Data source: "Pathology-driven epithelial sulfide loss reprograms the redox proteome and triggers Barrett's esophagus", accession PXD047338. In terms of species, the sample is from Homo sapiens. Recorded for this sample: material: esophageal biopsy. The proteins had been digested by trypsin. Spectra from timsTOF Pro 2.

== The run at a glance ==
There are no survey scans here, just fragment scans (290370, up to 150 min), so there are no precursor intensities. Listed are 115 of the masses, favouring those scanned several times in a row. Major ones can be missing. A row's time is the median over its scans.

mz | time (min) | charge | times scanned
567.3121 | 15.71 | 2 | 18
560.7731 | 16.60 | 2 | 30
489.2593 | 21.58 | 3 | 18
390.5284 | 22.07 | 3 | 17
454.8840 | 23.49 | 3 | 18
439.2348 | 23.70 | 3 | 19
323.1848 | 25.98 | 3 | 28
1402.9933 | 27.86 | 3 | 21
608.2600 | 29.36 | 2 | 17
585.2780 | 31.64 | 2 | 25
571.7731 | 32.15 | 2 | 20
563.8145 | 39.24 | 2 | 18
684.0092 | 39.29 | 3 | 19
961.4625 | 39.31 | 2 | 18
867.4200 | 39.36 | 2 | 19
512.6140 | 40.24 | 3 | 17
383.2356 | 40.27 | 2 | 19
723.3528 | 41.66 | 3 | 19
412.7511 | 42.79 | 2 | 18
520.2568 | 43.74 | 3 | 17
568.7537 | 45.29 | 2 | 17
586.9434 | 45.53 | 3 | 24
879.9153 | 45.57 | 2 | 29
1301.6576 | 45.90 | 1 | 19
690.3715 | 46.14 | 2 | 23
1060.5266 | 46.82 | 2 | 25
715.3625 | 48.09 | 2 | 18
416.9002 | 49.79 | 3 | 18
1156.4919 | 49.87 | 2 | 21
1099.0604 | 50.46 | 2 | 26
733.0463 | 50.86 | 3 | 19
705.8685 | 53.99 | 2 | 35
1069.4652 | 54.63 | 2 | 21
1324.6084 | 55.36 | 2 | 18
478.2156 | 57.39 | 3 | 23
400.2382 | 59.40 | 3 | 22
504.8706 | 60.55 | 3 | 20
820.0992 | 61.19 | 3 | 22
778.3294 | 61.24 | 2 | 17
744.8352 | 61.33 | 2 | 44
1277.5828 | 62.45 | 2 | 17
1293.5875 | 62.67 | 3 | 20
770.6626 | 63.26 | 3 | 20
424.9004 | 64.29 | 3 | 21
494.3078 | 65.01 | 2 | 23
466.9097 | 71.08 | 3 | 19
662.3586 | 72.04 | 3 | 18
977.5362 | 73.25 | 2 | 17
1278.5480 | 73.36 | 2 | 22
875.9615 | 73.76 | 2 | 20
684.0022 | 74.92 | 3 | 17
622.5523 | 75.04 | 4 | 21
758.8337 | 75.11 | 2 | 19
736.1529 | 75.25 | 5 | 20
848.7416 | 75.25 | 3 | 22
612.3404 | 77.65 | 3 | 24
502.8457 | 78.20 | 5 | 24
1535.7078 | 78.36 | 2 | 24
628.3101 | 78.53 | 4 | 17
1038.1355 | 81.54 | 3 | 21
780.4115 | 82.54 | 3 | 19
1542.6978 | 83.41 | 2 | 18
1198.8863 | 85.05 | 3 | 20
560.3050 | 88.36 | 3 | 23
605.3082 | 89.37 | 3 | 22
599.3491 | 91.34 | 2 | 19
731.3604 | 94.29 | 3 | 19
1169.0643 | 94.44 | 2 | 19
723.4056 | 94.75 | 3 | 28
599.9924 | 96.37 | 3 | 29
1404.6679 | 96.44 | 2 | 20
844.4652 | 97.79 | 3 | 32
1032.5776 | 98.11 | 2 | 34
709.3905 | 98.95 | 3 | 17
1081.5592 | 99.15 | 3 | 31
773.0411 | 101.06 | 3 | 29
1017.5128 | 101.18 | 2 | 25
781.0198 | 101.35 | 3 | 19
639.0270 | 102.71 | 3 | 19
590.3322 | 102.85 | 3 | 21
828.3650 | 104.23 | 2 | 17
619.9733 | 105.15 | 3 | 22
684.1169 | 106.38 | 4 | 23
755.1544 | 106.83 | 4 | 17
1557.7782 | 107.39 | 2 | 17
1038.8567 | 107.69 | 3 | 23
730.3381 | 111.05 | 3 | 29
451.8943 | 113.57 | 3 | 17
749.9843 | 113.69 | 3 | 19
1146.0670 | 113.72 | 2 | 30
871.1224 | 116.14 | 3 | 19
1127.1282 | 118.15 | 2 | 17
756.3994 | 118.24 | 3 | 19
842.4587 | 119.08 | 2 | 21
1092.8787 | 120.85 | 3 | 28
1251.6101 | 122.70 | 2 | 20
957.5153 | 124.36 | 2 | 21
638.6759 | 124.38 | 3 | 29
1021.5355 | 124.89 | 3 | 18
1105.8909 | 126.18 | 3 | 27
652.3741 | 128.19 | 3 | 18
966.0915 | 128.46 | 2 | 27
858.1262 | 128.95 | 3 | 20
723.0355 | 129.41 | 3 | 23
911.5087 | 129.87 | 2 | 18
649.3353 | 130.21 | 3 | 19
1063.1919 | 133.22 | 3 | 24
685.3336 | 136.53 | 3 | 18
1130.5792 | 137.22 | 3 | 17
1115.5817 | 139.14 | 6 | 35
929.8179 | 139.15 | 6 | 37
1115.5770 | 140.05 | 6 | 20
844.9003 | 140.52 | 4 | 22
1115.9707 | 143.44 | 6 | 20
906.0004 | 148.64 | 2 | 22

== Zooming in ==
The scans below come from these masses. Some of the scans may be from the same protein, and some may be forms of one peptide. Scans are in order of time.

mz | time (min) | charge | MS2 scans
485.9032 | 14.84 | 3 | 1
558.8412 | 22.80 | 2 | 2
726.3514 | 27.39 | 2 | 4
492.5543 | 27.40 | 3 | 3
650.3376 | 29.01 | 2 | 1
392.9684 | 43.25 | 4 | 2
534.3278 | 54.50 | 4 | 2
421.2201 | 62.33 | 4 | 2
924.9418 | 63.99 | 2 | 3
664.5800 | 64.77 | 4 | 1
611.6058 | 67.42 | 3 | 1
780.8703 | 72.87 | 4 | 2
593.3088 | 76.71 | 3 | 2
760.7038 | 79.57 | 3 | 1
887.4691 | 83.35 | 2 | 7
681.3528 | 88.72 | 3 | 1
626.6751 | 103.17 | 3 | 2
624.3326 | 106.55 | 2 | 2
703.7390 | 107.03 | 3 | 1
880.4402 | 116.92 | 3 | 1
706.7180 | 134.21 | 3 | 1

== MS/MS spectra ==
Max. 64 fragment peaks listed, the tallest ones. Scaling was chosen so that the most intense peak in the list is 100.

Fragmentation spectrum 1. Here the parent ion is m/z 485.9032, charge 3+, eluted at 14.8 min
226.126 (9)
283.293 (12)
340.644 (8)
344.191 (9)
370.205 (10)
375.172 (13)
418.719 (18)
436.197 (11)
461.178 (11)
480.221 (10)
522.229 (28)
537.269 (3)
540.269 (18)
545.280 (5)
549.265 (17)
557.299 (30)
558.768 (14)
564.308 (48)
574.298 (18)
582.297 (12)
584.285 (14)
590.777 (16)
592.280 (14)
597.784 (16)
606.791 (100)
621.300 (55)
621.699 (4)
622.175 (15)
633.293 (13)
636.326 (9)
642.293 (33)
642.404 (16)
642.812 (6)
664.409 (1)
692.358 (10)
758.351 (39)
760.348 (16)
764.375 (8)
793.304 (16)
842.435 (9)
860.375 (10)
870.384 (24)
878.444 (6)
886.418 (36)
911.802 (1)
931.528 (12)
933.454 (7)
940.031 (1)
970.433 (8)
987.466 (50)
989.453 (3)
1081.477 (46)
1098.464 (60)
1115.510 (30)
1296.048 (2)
Ranking: {"ATAPQTQHVSPM(+31.99)R": "85%"}
Peak assignments:
ion	m/z
y4	522.229
y5	621.300
y6	758.351
y7	886.418
y8	987.466
y9	1115.510
y10^2+	606.791
y8-NH3	970.433
y9-H2O^2+	549.265
y10-H2O^2+	597.784
parent-NH3^3+	480.221
internal-PQTQH	592.280

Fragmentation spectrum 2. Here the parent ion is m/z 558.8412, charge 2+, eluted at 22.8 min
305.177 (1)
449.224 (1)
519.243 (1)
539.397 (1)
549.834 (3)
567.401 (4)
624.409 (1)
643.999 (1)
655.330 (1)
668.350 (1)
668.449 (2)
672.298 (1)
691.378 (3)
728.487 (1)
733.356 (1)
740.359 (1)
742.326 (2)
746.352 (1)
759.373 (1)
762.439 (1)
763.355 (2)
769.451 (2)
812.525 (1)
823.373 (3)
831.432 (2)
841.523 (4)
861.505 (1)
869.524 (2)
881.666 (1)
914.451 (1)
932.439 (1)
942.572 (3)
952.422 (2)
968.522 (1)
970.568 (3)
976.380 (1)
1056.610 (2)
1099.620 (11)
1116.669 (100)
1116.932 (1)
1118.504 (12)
Ranking: {"RVVLVTSGGTK": "90%"}
Peak assignments:
ion	m/z
y8	762.439
y9	861.505
b5	567.401
b6	668.449
b9	869.524
b10	970.568
y10-H2O	942.572
a9	841.523
parent-H2O^2+	549.834

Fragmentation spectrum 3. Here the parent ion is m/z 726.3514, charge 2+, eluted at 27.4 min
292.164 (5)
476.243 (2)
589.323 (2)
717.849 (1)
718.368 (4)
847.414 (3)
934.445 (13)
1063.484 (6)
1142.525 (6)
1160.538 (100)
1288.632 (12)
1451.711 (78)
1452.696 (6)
Ranking: {"YKPESEELTAER": "99%"}
Peak assignments:
ion	m/z
y4	476.243
y5	589.323
y6	718.368
y7	847.414
y8	934.445
y9	1063.484
y10	1160.538
y11	1288.632
b2	292.164
y10-H2O	1142.525

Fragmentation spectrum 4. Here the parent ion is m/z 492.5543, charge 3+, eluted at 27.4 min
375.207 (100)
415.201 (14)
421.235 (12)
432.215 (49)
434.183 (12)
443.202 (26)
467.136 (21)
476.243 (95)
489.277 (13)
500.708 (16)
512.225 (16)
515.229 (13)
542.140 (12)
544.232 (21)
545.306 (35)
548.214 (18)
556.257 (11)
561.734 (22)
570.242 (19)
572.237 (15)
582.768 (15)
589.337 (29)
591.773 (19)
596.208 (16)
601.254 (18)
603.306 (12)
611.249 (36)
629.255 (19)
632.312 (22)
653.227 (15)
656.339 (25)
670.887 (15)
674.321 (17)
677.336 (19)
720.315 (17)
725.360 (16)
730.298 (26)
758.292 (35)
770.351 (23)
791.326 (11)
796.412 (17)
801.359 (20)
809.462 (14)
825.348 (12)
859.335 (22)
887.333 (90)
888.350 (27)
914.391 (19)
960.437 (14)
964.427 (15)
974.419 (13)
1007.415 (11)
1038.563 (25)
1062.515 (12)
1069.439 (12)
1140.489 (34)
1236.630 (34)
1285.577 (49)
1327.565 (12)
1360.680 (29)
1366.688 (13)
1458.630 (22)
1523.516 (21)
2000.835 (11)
Ranking: {"YKPESEELTAER plus an aluminium ion in place of three protons (+23.958 Da), site not determined": "40%"}
Peak assignments:
ion	m/z
y4	476.243
y5	589.337
y9^2+	544.232
b5	629.255
b6	758.292
b7	887.333
b8^2+	500.708
y7-H2O^2+	415.201
y9-H2O	1069.439
b5-H2O	611.249
a5	601.254
a6	730.298
a7	859.335
internal-PE(+23.96)SE	467.136

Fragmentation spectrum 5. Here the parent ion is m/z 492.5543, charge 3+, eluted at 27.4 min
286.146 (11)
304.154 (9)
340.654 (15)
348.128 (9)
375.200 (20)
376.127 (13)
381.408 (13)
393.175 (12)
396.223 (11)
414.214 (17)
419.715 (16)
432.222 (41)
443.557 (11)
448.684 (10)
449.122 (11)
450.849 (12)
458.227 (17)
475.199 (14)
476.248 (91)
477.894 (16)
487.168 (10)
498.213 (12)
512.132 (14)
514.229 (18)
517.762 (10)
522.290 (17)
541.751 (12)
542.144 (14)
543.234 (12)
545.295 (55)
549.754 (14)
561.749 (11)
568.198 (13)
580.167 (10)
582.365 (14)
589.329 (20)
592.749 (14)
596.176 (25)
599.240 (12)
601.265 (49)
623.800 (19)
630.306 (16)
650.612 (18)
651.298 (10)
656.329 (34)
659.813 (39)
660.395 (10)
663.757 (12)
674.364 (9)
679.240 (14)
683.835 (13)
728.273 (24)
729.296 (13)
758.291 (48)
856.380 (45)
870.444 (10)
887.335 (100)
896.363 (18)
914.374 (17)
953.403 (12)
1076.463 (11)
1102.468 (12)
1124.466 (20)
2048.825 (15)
Ranking: {"YKPESEELTAER + an aluminium ion in place of three protons (+23.958 Da) (site open)": "40%"}
Peak assignments:
ion	m/z
y3	375.200
y4	476.248
y5	589.329
y10^2+	592.749
b6	758.291
b7	887.335
y2-H2O	286.146
y4-H2O	458.227
internal-PESE(+23.96)E	596.176

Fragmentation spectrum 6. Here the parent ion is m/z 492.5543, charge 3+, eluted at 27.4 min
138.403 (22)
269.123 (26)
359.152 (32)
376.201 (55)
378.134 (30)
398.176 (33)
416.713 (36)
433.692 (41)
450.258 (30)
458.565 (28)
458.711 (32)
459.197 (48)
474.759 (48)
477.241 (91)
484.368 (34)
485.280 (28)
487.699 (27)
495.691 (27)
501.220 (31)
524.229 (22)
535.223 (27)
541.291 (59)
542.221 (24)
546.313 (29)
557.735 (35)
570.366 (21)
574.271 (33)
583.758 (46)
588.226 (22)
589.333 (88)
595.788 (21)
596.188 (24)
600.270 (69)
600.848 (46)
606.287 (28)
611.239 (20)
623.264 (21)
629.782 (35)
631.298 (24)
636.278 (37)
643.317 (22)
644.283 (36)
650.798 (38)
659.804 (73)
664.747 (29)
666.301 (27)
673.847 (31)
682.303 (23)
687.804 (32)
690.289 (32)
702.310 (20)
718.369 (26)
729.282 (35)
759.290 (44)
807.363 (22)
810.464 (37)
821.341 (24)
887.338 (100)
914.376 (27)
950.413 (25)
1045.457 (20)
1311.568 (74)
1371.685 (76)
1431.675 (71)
Ranking: {"YKPESEELTAER with an aluminium ion in place of three protons (+23.958 Da) (unlocalised)": "40%"}
Peak assignments:
ion	m/z
y5	589.333
y6	718.369
b4	542.221
b7	887.338
y9-H2O^2+	535.223
y10-H2O^2+	583.758
b5-H2O	611.239

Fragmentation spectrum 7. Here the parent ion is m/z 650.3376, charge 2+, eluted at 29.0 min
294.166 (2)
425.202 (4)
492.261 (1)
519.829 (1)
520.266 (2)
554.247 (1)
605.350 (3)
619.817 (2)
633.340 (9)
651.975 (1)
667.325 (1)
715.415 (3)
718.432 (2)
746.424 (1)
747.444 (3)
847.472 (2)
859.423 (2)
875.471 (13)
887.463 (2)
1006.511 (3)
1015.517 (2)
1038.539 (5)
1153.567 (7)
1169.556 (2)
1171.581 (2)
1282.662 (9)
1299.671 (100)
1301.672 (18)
Ranking: {"HRPELIEYDK": "99%"}
Peak assignments:
ion	m/z
y3	425.202
y4	554.247
y5	667.325
y8	1006.511
b2	294.166
b4	520.266
b5	633.340
b6	746.424
b7	875.471
b8	1038.539
b9	1153.567
a5	605.350
a6	718.432
a7	847.472
parent	1299.671

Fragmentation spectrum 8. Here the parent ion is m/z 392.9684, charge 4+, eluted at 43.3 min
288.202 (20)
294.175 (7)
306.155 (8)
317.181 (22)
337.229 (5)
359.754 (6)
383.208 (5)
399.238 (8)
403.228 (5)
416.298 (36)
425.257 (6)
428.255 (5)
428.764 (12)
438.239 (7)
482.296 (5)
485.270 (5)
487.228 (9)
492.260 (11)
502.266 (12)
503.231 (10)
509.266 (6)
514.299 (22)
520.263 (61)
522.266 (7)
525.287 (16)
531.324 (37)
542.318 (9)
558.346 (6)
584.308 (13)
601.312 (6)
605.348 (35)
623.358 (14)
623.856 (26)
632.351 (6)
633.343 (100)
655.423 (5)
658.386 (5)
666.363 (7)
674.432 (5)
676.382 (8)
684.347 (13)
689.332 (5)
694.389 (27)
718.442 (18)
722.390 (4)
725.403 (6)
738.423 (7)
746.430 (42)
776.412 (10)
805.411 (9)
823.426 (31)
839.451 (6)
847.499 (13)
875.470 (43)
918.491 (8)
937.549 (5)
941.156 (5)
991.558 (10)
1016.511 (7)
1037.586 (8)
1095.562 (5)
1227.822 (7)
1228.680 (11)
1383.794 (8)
Relative to scan 7, this peptide measures about 269.18 Da heavier. Recurring here: that scan's b4, b5, b6 and b7. Shifted by that mass: that scan's y3 to 694.389 (y5 here), y4 to 823.426 (y6 here).
Ranking: {"HRPELIEYDKLR": "99%"}
Peak assignments:
ion	m/z
y2	288.202
y3	416.298
y4	531.324
y5	694.389
y6	823.426
b4	520.263
b5	633.343
b5^2+	317.181
b6	746.430
b7	875.470
b7^2+	438.239
y4-NH3	514.299
y5-H2O	676.382
y6-H2O	805.411
y7-H2O	918.491
b4-NH3	503.231
a5	605.348

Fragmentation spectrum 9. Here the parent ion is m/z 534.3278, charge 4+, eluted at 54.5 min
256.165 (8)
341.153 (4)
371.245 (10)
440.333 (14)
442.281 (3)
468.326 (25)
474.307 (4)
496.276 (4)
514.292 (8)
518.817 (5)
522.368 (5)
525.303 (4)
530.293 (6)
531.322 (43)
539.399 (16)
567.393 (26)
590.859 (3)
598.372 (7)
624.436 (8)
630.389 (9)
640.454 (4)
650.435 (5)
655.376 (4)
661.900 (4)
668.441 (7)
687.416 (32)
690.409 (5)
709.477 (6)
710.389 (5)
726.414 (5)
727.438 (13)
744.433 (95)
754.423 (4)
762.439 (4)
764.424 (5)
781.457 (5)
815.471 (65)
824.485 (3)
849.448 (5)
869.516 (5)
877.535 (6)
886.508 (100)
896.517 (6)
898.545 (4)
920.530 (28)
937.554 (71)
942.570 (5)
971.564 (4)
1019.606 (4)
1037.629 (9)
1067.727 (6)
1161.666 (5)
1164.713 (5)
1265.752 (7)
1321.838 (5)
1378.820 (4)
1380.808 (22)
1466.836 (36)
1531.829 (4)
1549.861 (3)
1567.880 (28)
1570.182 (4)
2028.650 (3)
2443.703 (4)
Relative to scan 2, this peptide measures about 1017.61 Da heavier. Shared peaks include that scan's b5, b6 and b9.
Ranking: {"RVVLVTSGGTKVPLEARPVR": "99%"}
Peak assignments:
ion	m/z
y5	598.372
y8	937.554
y9^2+	518.817
y10	1164.713
y11	1265.752
y12^2+	661.900
y13^2+	690.409
y14	1466.836
y15	1567.880
b4	468.326
b5	567.393
b6	668.441
b9	869.516
y6-NH3	710.389
y8-NH3	920.530
y9-NH3	1019.606
y15-H2O	1549.861
b6-H2O	650.435
b12-NH3^2+	590.859
b19-H2O^2+	971.564
a4	440.333
a5	539.399

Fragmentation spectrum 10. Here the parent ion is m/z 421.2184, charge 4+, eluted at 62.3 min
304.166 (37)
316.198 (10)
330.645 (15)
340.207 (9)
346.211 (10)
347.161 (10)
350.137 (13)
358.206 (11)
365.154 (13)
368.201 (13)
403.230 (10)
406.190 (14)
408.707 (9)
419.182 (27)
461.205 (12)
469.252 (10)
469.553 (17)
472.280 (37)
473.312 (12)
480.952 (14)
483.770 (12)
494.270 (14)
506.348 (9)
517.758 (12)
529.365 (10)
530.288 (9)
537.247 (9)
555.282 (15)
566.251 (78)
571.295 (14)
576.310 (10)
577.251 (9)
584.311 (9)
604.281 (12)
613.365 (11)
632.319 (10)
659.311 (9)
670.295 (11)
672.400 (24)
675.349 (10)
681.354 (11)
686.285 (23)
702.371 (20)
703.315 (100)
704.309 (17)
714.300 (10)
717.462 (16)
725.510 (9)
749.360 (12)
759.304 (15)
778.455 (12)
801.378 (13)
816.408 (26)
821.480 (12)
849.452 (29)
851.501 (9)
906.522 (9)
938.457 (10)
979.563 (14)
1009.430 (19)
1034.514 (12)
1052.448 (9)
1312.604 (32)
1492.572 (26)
Ranking: {"KLKDYAFIHFDER": "99%"}
Peak assignments:
ion	m/z
y2	304.166
y3	419.182
y4	566.251
y5	703.315
y6	816.408
y6^2+	408.707
y8	1034.514
y8^2+	517.758
y10	1312.604
b8	979.563
y5-NH3	686.285
b6-NH3	702.371
b7-NH3	849.452
b11-NH3^2+	681.354
internal-DYA	350.137

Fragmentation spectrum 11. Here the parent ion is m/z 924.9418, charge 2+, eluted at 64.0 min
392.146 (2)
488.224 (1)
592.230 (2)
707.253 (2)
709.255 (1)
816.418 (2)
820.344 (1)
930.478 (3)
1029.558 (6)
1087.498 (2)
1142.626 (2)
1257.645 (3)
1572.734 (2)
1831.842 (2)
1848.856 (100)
Ranking: {"M(+31.99)LDAEDIVNTARPDEK": "40%"}
Peak assignments:
ion	m/z
y7	816.418
y8	930.478
y10	1142.626
y11	1257.645
y14	1572.734
b3	392.146
b5	592.230
b6	707.253
b7	820.344
parent	1848.856

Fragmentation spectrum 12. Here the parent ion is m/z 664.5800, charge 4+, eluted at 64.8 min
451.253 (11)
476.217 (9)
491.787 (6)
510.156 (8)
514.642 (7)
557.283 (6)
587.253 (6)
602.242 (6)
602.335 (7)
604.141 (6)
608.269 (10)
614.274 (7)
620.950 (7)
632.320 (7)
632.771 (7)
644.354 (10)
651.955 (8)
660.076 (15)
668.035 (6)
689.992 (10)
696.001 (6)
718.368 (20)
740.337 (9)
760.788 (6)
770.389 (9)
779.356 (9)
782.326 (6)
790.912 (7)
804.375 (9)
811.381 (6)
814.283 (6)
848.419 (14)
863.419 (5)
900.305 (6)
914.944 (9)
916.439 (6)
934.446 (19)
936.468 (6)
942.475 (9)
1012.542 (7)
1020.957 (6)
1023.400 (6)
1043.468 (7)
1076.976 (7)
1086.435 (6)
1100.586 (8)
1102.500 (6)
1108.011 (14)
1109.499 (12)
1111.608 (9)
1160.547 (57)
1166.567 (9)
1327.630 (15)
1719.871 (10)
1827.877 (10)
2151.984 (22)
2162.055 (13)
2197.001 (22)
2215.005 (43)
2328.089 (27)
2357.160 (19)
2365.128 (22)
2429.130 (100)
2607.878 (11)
Against scan 3, this peptide measures about 1203.60 Da heavier. Recurring here: that scan's y6, y8 and y10.
Ranking: {"LITLEEEM(+15.99)TKYKPESEELTAER": "90%"}
Peak assignments:
ion	m/z
y6	718.368
y8	934.446
y10	1160.547
y15	1827.877
y17^2+	1043.468
y17^3+	696.001
y18	2215.005
y18^2+	1108.011
y19	2328.089
y20	2429.130
y8-H2O	916.439
y18-H2O	2197.001
y20-CH4SO	2365.128
b18-H2O	2162.055
parent-H2O^4+	660.076

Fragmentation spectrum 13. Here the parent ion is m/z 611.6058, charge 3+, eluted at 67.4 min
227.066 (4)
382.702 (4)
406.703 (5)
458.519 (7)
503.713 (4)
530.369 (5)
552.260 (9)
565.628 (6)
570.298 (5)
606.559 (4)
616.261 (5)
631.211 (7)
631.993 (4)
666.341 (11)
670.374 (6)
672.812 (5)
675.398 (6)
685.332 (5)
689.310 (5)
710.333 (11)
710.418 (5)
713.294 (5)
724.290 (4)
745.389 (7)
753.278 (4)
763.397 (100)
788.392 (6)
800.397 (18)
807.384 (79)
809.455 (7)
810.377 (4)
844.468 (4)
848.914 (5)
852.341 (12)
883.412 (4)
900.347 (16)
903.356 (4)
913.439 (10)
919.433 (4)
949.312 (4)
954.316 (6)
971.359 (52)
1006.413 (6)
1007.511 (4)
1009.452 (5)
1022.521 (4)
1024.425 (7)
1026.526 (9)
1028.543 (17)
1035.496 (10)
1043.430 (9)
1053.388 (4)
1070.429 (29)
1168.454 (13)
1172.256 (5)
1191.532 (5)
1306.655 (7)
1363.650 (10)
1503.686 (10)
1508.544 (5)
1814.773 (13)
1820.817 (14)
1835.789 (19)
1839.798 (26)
Ranking: {"M(+15.99)APYQGPDAVPGALDYK + an aluminium ion in place of three protons (+23.958 Da) (site open)": "20%", "MAPYQGP(+15.99)DAVPGALDYK with an aluminium ion in place of three protons (+23.958 Da) (unlocalised)": "10%", "MAP(+15.99)YQGPDAVPGALDYK and an aluminium ion in place of three protons (+23.958 Da), position not fixed by the fragments": "10%"}
Too few site-determining ions to place the modification firmly.
Peak assignments (top candidate):
ion	m/z
y6	666.341
y7	763.397
b9	971.359
b10	1070.429
y7-H2O	745.389
y8-H2O	844.468
b9-NH3	954.316
b10-NH3	1053.388

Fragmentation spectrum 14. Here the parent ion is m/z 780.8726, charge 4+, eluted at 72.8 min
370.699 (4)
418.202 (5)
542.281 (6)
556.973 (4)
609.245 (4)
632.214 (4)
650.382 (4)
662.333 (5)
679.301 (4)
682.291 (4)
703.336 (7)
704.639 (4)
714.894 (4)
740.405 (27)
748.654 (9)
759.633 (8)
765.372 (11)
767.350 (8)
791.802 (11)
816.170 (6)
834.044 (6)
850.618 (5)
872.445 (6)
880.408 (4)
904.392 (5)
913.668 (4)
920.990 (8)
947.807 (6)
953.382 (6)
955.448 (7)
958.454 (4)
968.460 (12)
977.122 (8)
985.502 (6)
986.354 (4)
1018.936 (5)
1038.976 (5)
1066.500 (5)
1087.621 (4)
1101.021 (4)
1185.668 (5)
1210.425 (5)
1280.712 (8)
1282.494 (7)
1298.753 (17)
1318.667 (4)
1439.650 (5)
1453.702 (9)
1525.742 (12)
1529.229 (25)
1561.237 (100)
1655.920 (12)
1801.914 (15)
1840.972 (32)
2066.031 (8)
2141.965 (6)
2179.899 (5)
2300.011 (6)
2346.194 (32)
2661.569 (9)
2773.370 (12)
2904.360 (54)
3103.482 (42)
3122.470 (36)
Ranking: {"AM(+15.99)EEM(+15.99)NGKDLEGENIEIVFAKPPDQKR": "60%"}
Peak assignments:
ion	m/z
y6	740.405
y6^2+	370.699
y10	1185.668
y11	1298.753
y16	1840.972
y16^2+	920.990
y17^2+	985.502
y24	2773.370
y11-H2O	1280.712

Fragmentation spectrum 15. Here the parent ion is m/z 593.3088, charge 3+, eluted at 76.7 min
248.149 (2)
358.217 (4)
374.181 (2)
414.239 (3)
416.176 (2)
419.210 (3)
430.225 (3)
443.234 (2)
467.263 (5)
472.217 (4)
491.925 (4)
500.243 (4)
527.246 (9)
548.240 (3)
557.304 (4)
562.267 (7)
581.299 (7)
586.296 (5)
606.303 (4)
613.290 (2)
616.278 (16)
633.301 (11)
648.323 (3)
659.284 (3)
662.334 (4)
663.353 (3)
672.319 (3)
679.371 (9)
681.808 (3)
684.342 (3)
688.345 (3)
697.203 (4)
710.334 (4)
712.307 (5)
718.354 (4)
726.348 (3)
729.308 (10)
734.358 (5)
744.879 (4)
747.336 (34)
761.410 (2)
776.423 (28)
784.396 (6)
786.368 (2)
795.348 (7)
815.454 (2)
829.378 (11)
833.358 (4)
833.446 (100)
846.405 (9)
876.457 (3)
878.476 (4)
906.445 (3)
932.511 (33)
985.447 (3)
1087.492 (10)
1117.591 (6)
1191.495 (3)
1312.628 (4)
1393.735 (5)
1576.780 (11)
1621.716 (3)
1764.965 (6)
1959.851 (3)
Ranking: {"QFASQANVVGPW(+3.99)IQTK": "30%"}
Peak assignments:
ion	m/z
y5	679.371
y6	776.423
y7	833.446
y8	932.511
b6	633.301
b7	747.336
b8	846.405
b8-NH3	829.378

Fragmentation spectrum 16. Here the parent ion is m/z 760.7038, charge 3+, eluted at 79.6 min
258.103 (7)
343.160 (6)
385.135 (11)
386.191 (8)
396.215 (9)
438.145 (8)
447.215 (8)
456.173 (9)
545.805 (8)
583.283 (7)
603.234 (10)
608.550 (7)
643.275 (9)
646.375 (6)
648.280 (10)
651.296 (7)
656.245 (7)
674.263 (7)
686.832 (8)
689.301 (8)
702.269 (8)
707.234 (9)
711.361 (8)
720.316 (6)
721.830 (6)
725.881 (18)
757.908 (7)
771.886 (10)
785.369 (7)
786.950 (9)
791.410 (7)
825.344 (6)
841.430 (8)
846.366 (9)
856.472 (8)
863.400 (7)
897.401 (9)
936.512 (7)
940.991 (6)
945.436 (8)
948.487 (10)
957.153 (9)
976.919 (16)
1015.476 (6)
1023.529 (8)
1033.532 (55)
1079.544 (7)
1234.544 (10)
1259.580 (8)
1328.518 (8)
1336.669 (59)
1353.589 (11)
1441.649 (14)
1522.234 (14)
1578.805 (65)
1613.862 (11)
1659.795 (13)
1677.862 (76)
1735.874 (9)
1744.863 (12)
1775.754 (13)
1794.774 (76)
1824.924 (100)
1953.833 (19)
Ranking: {"(-17.03)-QSGEAFVELGSEDDVKM(+15.99)ALKK": "90%"}
Peak assignments:
ion	m/z
y12	1336.669
y14	1578.805
y15	1677.862
y16	1824.924
y17^2+	948.487
b4	385.135
b5	456.173
b6	603.234
y15-CH4SO	1613.862

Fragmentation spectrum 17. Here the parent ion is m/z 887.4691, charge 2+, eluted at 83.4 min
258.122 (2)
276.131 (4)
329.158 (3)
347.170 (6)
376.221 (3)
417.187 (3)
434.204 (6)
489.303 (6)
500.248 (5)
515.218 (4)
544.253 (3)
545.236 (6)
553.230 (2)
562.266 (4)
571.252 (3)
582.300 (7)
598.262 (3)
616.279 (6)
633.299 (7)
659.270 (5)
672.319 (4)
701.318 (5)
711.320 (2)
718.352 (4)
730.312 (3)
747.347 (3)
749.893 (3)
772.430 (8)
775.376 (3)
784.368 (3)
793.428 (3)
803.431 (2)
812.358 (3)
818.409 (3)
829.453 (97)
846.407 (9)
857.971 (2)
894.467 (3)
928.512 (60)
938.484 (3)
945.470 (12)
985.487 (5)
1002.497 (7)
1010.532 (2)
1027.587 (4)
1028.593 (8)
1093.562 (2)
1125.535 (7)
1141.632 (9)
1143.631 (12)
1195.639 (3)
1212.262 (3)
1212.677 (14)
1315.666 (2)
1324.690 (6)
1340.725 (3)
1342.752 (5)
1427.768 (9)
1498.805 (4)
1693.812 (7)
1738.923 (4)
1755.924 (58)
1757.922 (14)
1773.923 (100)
Ranking: {"QFASQANVVGPWIQTK": "99%"}
Peak assignments:
ion	m/z
y3	376.221
y4	489.303
y6	772.430
y7	829.453
y8	928.512
y9	1027.587
y10	1141.632
y11	1212.677
y12	1340.725
y13	1427.768
y14	1498.805
y14^2+	749.893
b2	276.131
b3	347.170
b4	434.204
b5	562.266
b6	633.299
b7	747.347
b8	846.407
b9	945.470
b10	1002.497
y11-NH3	1195.639
b2-H2O	258.122
b3-H2O	329.158
b5-H2O	544.253
b5-NH3	545.236
b6-NH3	616.279
b7-NH3	730.312
b10-NH3	985.487
a8	818.409
parent	1773.923

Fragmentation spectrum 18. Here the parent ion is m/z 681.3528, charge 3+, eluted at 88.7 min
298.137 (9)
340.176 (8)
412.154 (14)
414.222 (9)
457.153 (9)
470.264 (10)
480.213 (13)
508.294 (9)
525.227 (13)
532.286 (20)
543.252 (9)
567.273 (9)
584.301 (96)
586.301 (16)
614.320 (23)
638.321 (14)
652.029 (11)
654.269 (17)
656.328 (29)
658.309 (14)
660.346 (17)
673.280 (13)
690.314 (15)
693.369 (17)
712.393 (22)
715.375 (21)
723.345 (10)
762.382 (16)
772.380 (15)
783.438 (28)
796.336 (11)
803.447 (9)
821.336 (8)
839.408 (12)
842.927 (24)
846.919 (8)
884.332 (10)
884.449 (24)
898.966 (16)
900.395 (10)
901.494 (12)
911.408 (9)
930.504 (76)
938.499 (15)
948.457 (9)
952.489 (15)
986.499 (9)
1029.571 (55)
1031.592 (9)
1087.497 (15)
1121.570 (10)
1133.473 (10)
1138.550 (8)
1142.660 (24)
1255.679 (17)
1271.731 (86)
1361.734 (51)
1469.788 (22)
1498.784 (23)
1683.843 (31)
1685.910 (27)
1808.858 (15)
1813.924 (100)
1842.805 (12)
Ranking: {"DLEGENIEIVFAKPPDQK": "99%"}
Peak assignments:
ion	m/z
y5	584.301
y6	712.393
y7	783.438
y8	930.504
y9	1029.571
y10	1142.660
y16	1813.924
b8	900.395
b16^2+	884.449
b17^2+	948.457
y5-NH3	567.273
y16-NH3^2+	898.966
internal-NIEI	470.264

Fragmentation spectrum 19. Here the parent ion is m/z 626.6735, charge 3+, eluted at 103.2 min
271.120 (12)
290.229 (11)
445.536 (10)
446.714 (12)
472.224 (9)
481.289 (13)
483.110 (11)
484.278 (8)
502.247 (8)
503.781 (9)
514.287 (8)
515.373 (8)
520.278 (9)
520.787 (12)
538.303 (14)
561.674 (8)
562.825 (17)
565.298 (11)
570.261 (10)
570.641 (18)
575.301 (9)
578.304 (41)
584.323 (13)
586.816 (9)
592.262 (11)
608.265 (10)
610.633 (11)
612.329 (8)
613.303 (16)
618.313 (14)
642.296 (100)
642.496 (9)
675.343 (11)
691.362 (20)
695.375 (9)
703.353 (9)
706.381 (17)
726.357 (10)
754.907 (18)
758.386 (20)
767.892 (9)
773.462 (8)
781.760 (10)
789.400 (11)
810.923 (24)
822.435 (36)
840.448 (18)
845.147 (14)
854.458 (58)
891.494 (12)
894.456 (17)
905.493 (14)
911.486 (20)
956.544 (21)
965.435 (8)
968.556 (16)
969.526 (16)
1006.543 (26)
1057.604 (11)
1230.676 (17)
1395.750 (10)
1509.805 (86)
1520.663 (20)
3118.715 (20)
Ranking: {"QIQELVEAIVLPM(+15.99)NHK": "30%"}
Peak assignments:
ion	m/z
y5	642.296
y7	854.458
y8^2+	484.278
y10^2+	584.323
y13^2+	754.907
b5	612.329
b7	840.448
b8	911.486
y5-CH4SO	578.304
y10-H2O^2+	575.301
b7-H2O	822.435
b8-NH3	894.456
b9-H2O	1006.543
internal-LPM(+15.99)N	472.224

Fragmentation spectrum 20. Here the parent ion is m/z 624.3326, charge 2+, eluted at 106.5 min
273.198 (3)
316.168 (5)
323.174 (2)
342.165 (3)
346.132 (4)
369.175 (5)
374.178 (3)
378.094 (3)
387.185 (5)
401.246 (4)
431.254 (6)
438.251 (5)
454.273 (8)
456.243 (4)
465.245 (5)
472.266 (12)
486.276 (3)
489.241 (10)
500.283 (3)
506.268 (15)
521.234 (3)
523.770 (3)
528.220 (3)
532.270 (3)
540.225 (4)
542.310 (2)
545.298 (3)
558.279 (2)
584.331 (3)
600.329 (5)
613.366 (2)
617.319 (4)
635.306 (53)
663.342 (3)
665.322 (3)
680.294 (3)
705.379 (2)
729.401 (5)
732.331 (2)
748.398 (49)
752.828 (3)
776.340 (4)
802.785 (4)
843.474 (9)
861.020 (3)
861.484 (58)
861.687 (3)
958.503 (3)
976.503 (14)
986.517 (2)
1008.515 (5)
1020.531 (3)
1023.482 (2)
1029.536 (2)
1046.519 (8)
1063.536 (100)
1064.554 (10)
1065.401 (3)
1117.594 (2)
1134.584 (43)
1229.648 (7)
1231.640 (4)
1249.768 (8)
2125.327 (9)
Ranking: {"LASDLLEW(+31.99)IR": "85%"}
Peak assignments:
ion	m/z
y3	506.268
y4	635.306
y5	748.398
y6	861.484
y7	976.503
y8	1063.536
y8^2+	532.270
y9	1134.584
b4	387.185
b6	613.366
y3-NH3	489.241
y6-H2O	843.474
y7-H2O	958.503
y8-NH3	1046.519
y8-NH3^2+	523.770
b4-H2O	369.175

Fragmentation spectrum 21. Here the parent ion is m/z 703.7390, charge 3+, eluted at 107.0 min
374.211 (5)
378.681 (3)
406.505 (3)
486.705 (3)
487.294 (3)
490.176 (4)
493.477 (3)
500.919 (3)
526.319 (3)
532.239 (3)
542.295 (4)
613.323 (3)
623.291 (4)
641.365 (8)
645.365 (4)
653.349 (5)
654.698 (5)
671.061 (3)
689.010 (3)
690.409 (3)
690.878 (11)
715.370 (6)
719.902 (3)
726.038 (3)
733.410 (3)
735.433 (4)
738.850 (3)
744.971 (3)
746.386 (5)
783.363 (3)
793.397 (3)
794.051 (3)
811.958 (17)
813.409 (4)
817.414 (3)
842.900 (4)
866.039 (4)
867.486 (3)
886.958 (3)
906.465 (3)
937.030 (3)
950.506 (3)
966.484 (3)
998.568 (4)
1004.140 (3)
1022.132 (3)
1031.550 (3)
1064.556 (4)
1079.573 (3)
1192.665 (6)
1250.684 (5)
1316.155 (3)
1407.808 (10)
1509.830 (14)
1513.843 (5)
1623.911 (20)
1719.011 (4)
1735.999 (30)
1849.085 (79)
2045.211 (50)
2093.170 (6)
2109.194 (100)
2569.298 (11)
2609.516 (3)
Ranking: {"LM(+15.99)LLLEVISGERLPKPER": "90%"}
Peak assignments:
ion	m/z
y11^2+	641.365
y13	1509.830
y14^2+	811.958
y15	1735.999
y16	1849.085
y17^2+	998.568
b3	374.211
b4	487.294
parent	2109.194

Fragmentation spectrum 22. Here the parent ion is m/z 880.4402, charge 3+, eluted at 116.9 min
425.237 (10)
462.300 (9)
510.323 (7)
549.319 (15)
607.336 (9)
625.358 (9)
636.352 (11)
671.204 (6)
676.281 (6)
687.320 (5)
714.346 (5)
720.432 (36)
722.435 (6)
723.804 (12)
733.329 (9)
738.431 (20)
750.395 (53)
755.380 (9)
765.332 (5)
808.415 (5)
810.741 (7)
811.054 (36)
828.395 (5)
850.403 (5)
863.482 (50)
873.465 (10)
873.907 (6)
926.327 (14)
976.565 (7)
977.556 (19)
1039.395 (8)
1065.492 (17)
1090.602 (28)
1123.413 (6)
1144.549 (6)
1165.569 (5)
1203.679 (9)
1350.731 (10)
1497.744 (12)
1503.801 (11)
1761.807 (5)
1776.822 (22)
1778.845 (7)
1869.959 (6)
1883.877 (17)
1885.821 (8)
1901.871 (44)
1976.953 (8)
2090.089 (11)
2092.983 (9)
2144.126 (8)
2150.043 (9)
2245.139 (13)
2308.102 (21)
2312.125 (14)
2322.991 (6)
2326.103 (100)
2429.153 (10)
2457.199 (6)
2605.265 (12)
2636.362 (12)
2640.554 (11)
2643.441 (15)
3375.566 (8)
Ranking: {"ISIPVDISDSDM(+15.99)M(+15.99)LNIINSSITTK": "99%"}
Peak assignments:
ion	m/z
y4	462.300
y5	549.319
y6	636.352
y7	750.395
y8	863.482
y9	976.565
y10	1090.602
y11	1203.679
y12	1350.731
y13	1497.744
y15^2+	850.403
y17	1901.871
y19^2+	1065.492
y21	2326.103
b5	510.323
b6	625.358
b7	738.431
b16	1776.822
y17-H2O	1883.877
y21-H2O	2308.102
b6-H2O	607.336
b7-H2O	720.432
internal-IPVD	425.237

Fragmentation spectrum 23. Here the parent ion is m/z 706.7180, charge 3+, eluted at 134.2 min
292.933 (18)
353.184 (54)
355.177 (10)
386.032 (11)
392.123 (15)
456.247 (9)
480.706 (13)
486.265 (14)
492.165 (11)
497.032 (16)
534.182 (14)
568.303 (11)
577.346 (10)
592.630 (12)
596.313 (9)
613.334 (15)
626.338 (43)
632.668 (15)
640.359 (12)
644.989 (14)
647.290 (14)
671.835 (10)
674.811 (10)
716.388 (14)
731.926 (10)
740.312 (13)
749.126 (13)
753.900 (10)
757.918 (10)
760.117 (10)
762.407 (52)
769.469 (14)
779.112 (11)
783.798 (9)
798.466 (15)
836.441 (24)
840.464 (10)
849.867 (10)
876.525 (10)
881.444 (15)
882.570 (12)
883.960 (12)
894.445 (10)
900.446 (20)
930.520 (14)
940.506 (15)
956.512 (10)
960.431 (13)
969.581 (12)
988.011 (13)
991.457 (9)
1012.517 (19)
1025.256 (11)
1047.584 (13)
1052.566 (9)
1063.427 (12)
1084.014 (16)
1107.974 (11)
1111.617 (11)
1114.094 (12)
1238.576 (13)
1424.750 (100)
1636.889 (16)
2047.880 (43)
Ranking: {"(-17.03)-QIQELVEAIVLPM(+15.99)NHKEK": "90%"}
Peak assignments:
ion	m/z
y8	1012.517
y12	1424.750
y13^2+	762.407
y14	1636.889
b3	353.184
b8	894.445
y9-CH4SO	1047.584
y13-NH3^2+	753.900

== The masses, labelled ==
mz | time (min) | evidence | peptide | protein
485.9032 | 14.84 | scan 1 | ATAPQTQHVSPM(+31.99)R | EEF1D
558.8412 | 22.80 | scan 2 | RVVLVTSGGTK | PPCS
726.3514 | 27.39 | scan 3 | YKPESEELTAER | P4HB
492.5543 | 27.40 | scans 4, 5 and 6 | YKPESEELTAER and an aluminium ion in place of three protons (+23.958 Da), position not fixed by the fragments (only a guess) | P4HB, if the peptide is right
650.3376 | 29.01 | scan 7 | HRPELIEYDK | ACTN4
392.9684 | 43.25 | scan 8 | HRPELIEYDKLR | ACTN4
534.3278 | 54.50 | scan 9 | RVVLVTSGGTKVPLEARPVR | PPCS
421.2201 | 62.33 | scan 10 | KLKDYAFIHFDER | SYNCRIP
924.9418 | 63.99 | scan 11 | M(+31.99)LDAEDIVNTARPDEK (only a guess) | ACTN4, if the peptide is right
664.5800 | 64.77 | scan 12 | LITLEEEM(+15.99)TKYKPESEELTAER | P4HB
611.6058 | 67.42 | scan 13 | M(+15.99)APYQGPDAVPGALDYK and an aluminium ion in place of three protons (+23.958 Da), position not fixed by the fragments (only a guess) | ACTN4, if the peptide is right
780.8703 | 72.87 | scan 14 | AM(+15.99)EEM(+15.99)NGKDLEGENIEIVFAKPPDQKR (uncertain) | SYNCRIP, if the peptide is right
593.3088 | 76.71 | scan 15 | QFASQANVVGPW(+3.99)IQTK (only a guess) | ACTN4, if the peptide is right
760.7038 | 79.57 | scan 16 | (-17.03)-QSGEAFVELGSEDDVKM(+15.99)ALKK | HNRNPF
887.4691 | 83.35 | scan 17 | QFASQANVVGPWIQTK | ACTN4
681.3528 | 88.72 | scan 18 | DLEGENIEIVFAKPPDQK | SYNCRIP
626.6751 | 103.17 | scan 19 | QIQELVEAIVLPM(+15.99)NHK (only a guess) | PSMC3, if the peptide is right
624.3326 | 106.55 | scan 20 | LASDLLEW(+31.99)IR | ACTN4 (or a close relative)
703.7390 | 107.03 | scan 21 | LM(+15.99)LLLEVISGERLPKPER | ACTN4
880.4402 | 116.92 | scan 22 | ISIPVDISDSDM(+15.99)M(+15.99)LNIINSSITTK | CCT3
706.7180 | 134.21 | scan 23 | (-17.03)-QIQELVEAIVLPM(+15.99)NHKEK | PSMC3

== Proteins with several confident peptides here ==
- Scans 2 and 9: 2 peptides of Phosphopantothenate--cysteine ligase (PPCS, Q9HAB8). These scans cover residues 36-55 of its 311 residues.
- Scans 3 and 12: 2 peptides of Protein disulfide-isomerase (P4HB, P07237). These scans cover residues 317-338 of its 508 residues. Scans 4, 5 and 6 may belong here too.
- Scans 7, 8, 17, 20 and 21: 5 peptides of Alpha-actinin-4 (ACTN4, O43707). These scans cover residues 84-101, 205-216, 301-310 and 653-668 of its 911 residues. 1 of the peptides could also come from a close relative. Scans 11, 13 and 15 may belong here too.
- Scans 10 and 18: 2 peptides of Heterogeneous nuclear ribonucleoprotein Q (SYNCRIP, O60506). These scans cover residues 369-381 and 395-412 of its 623 residues. Scan 14 may belong here too.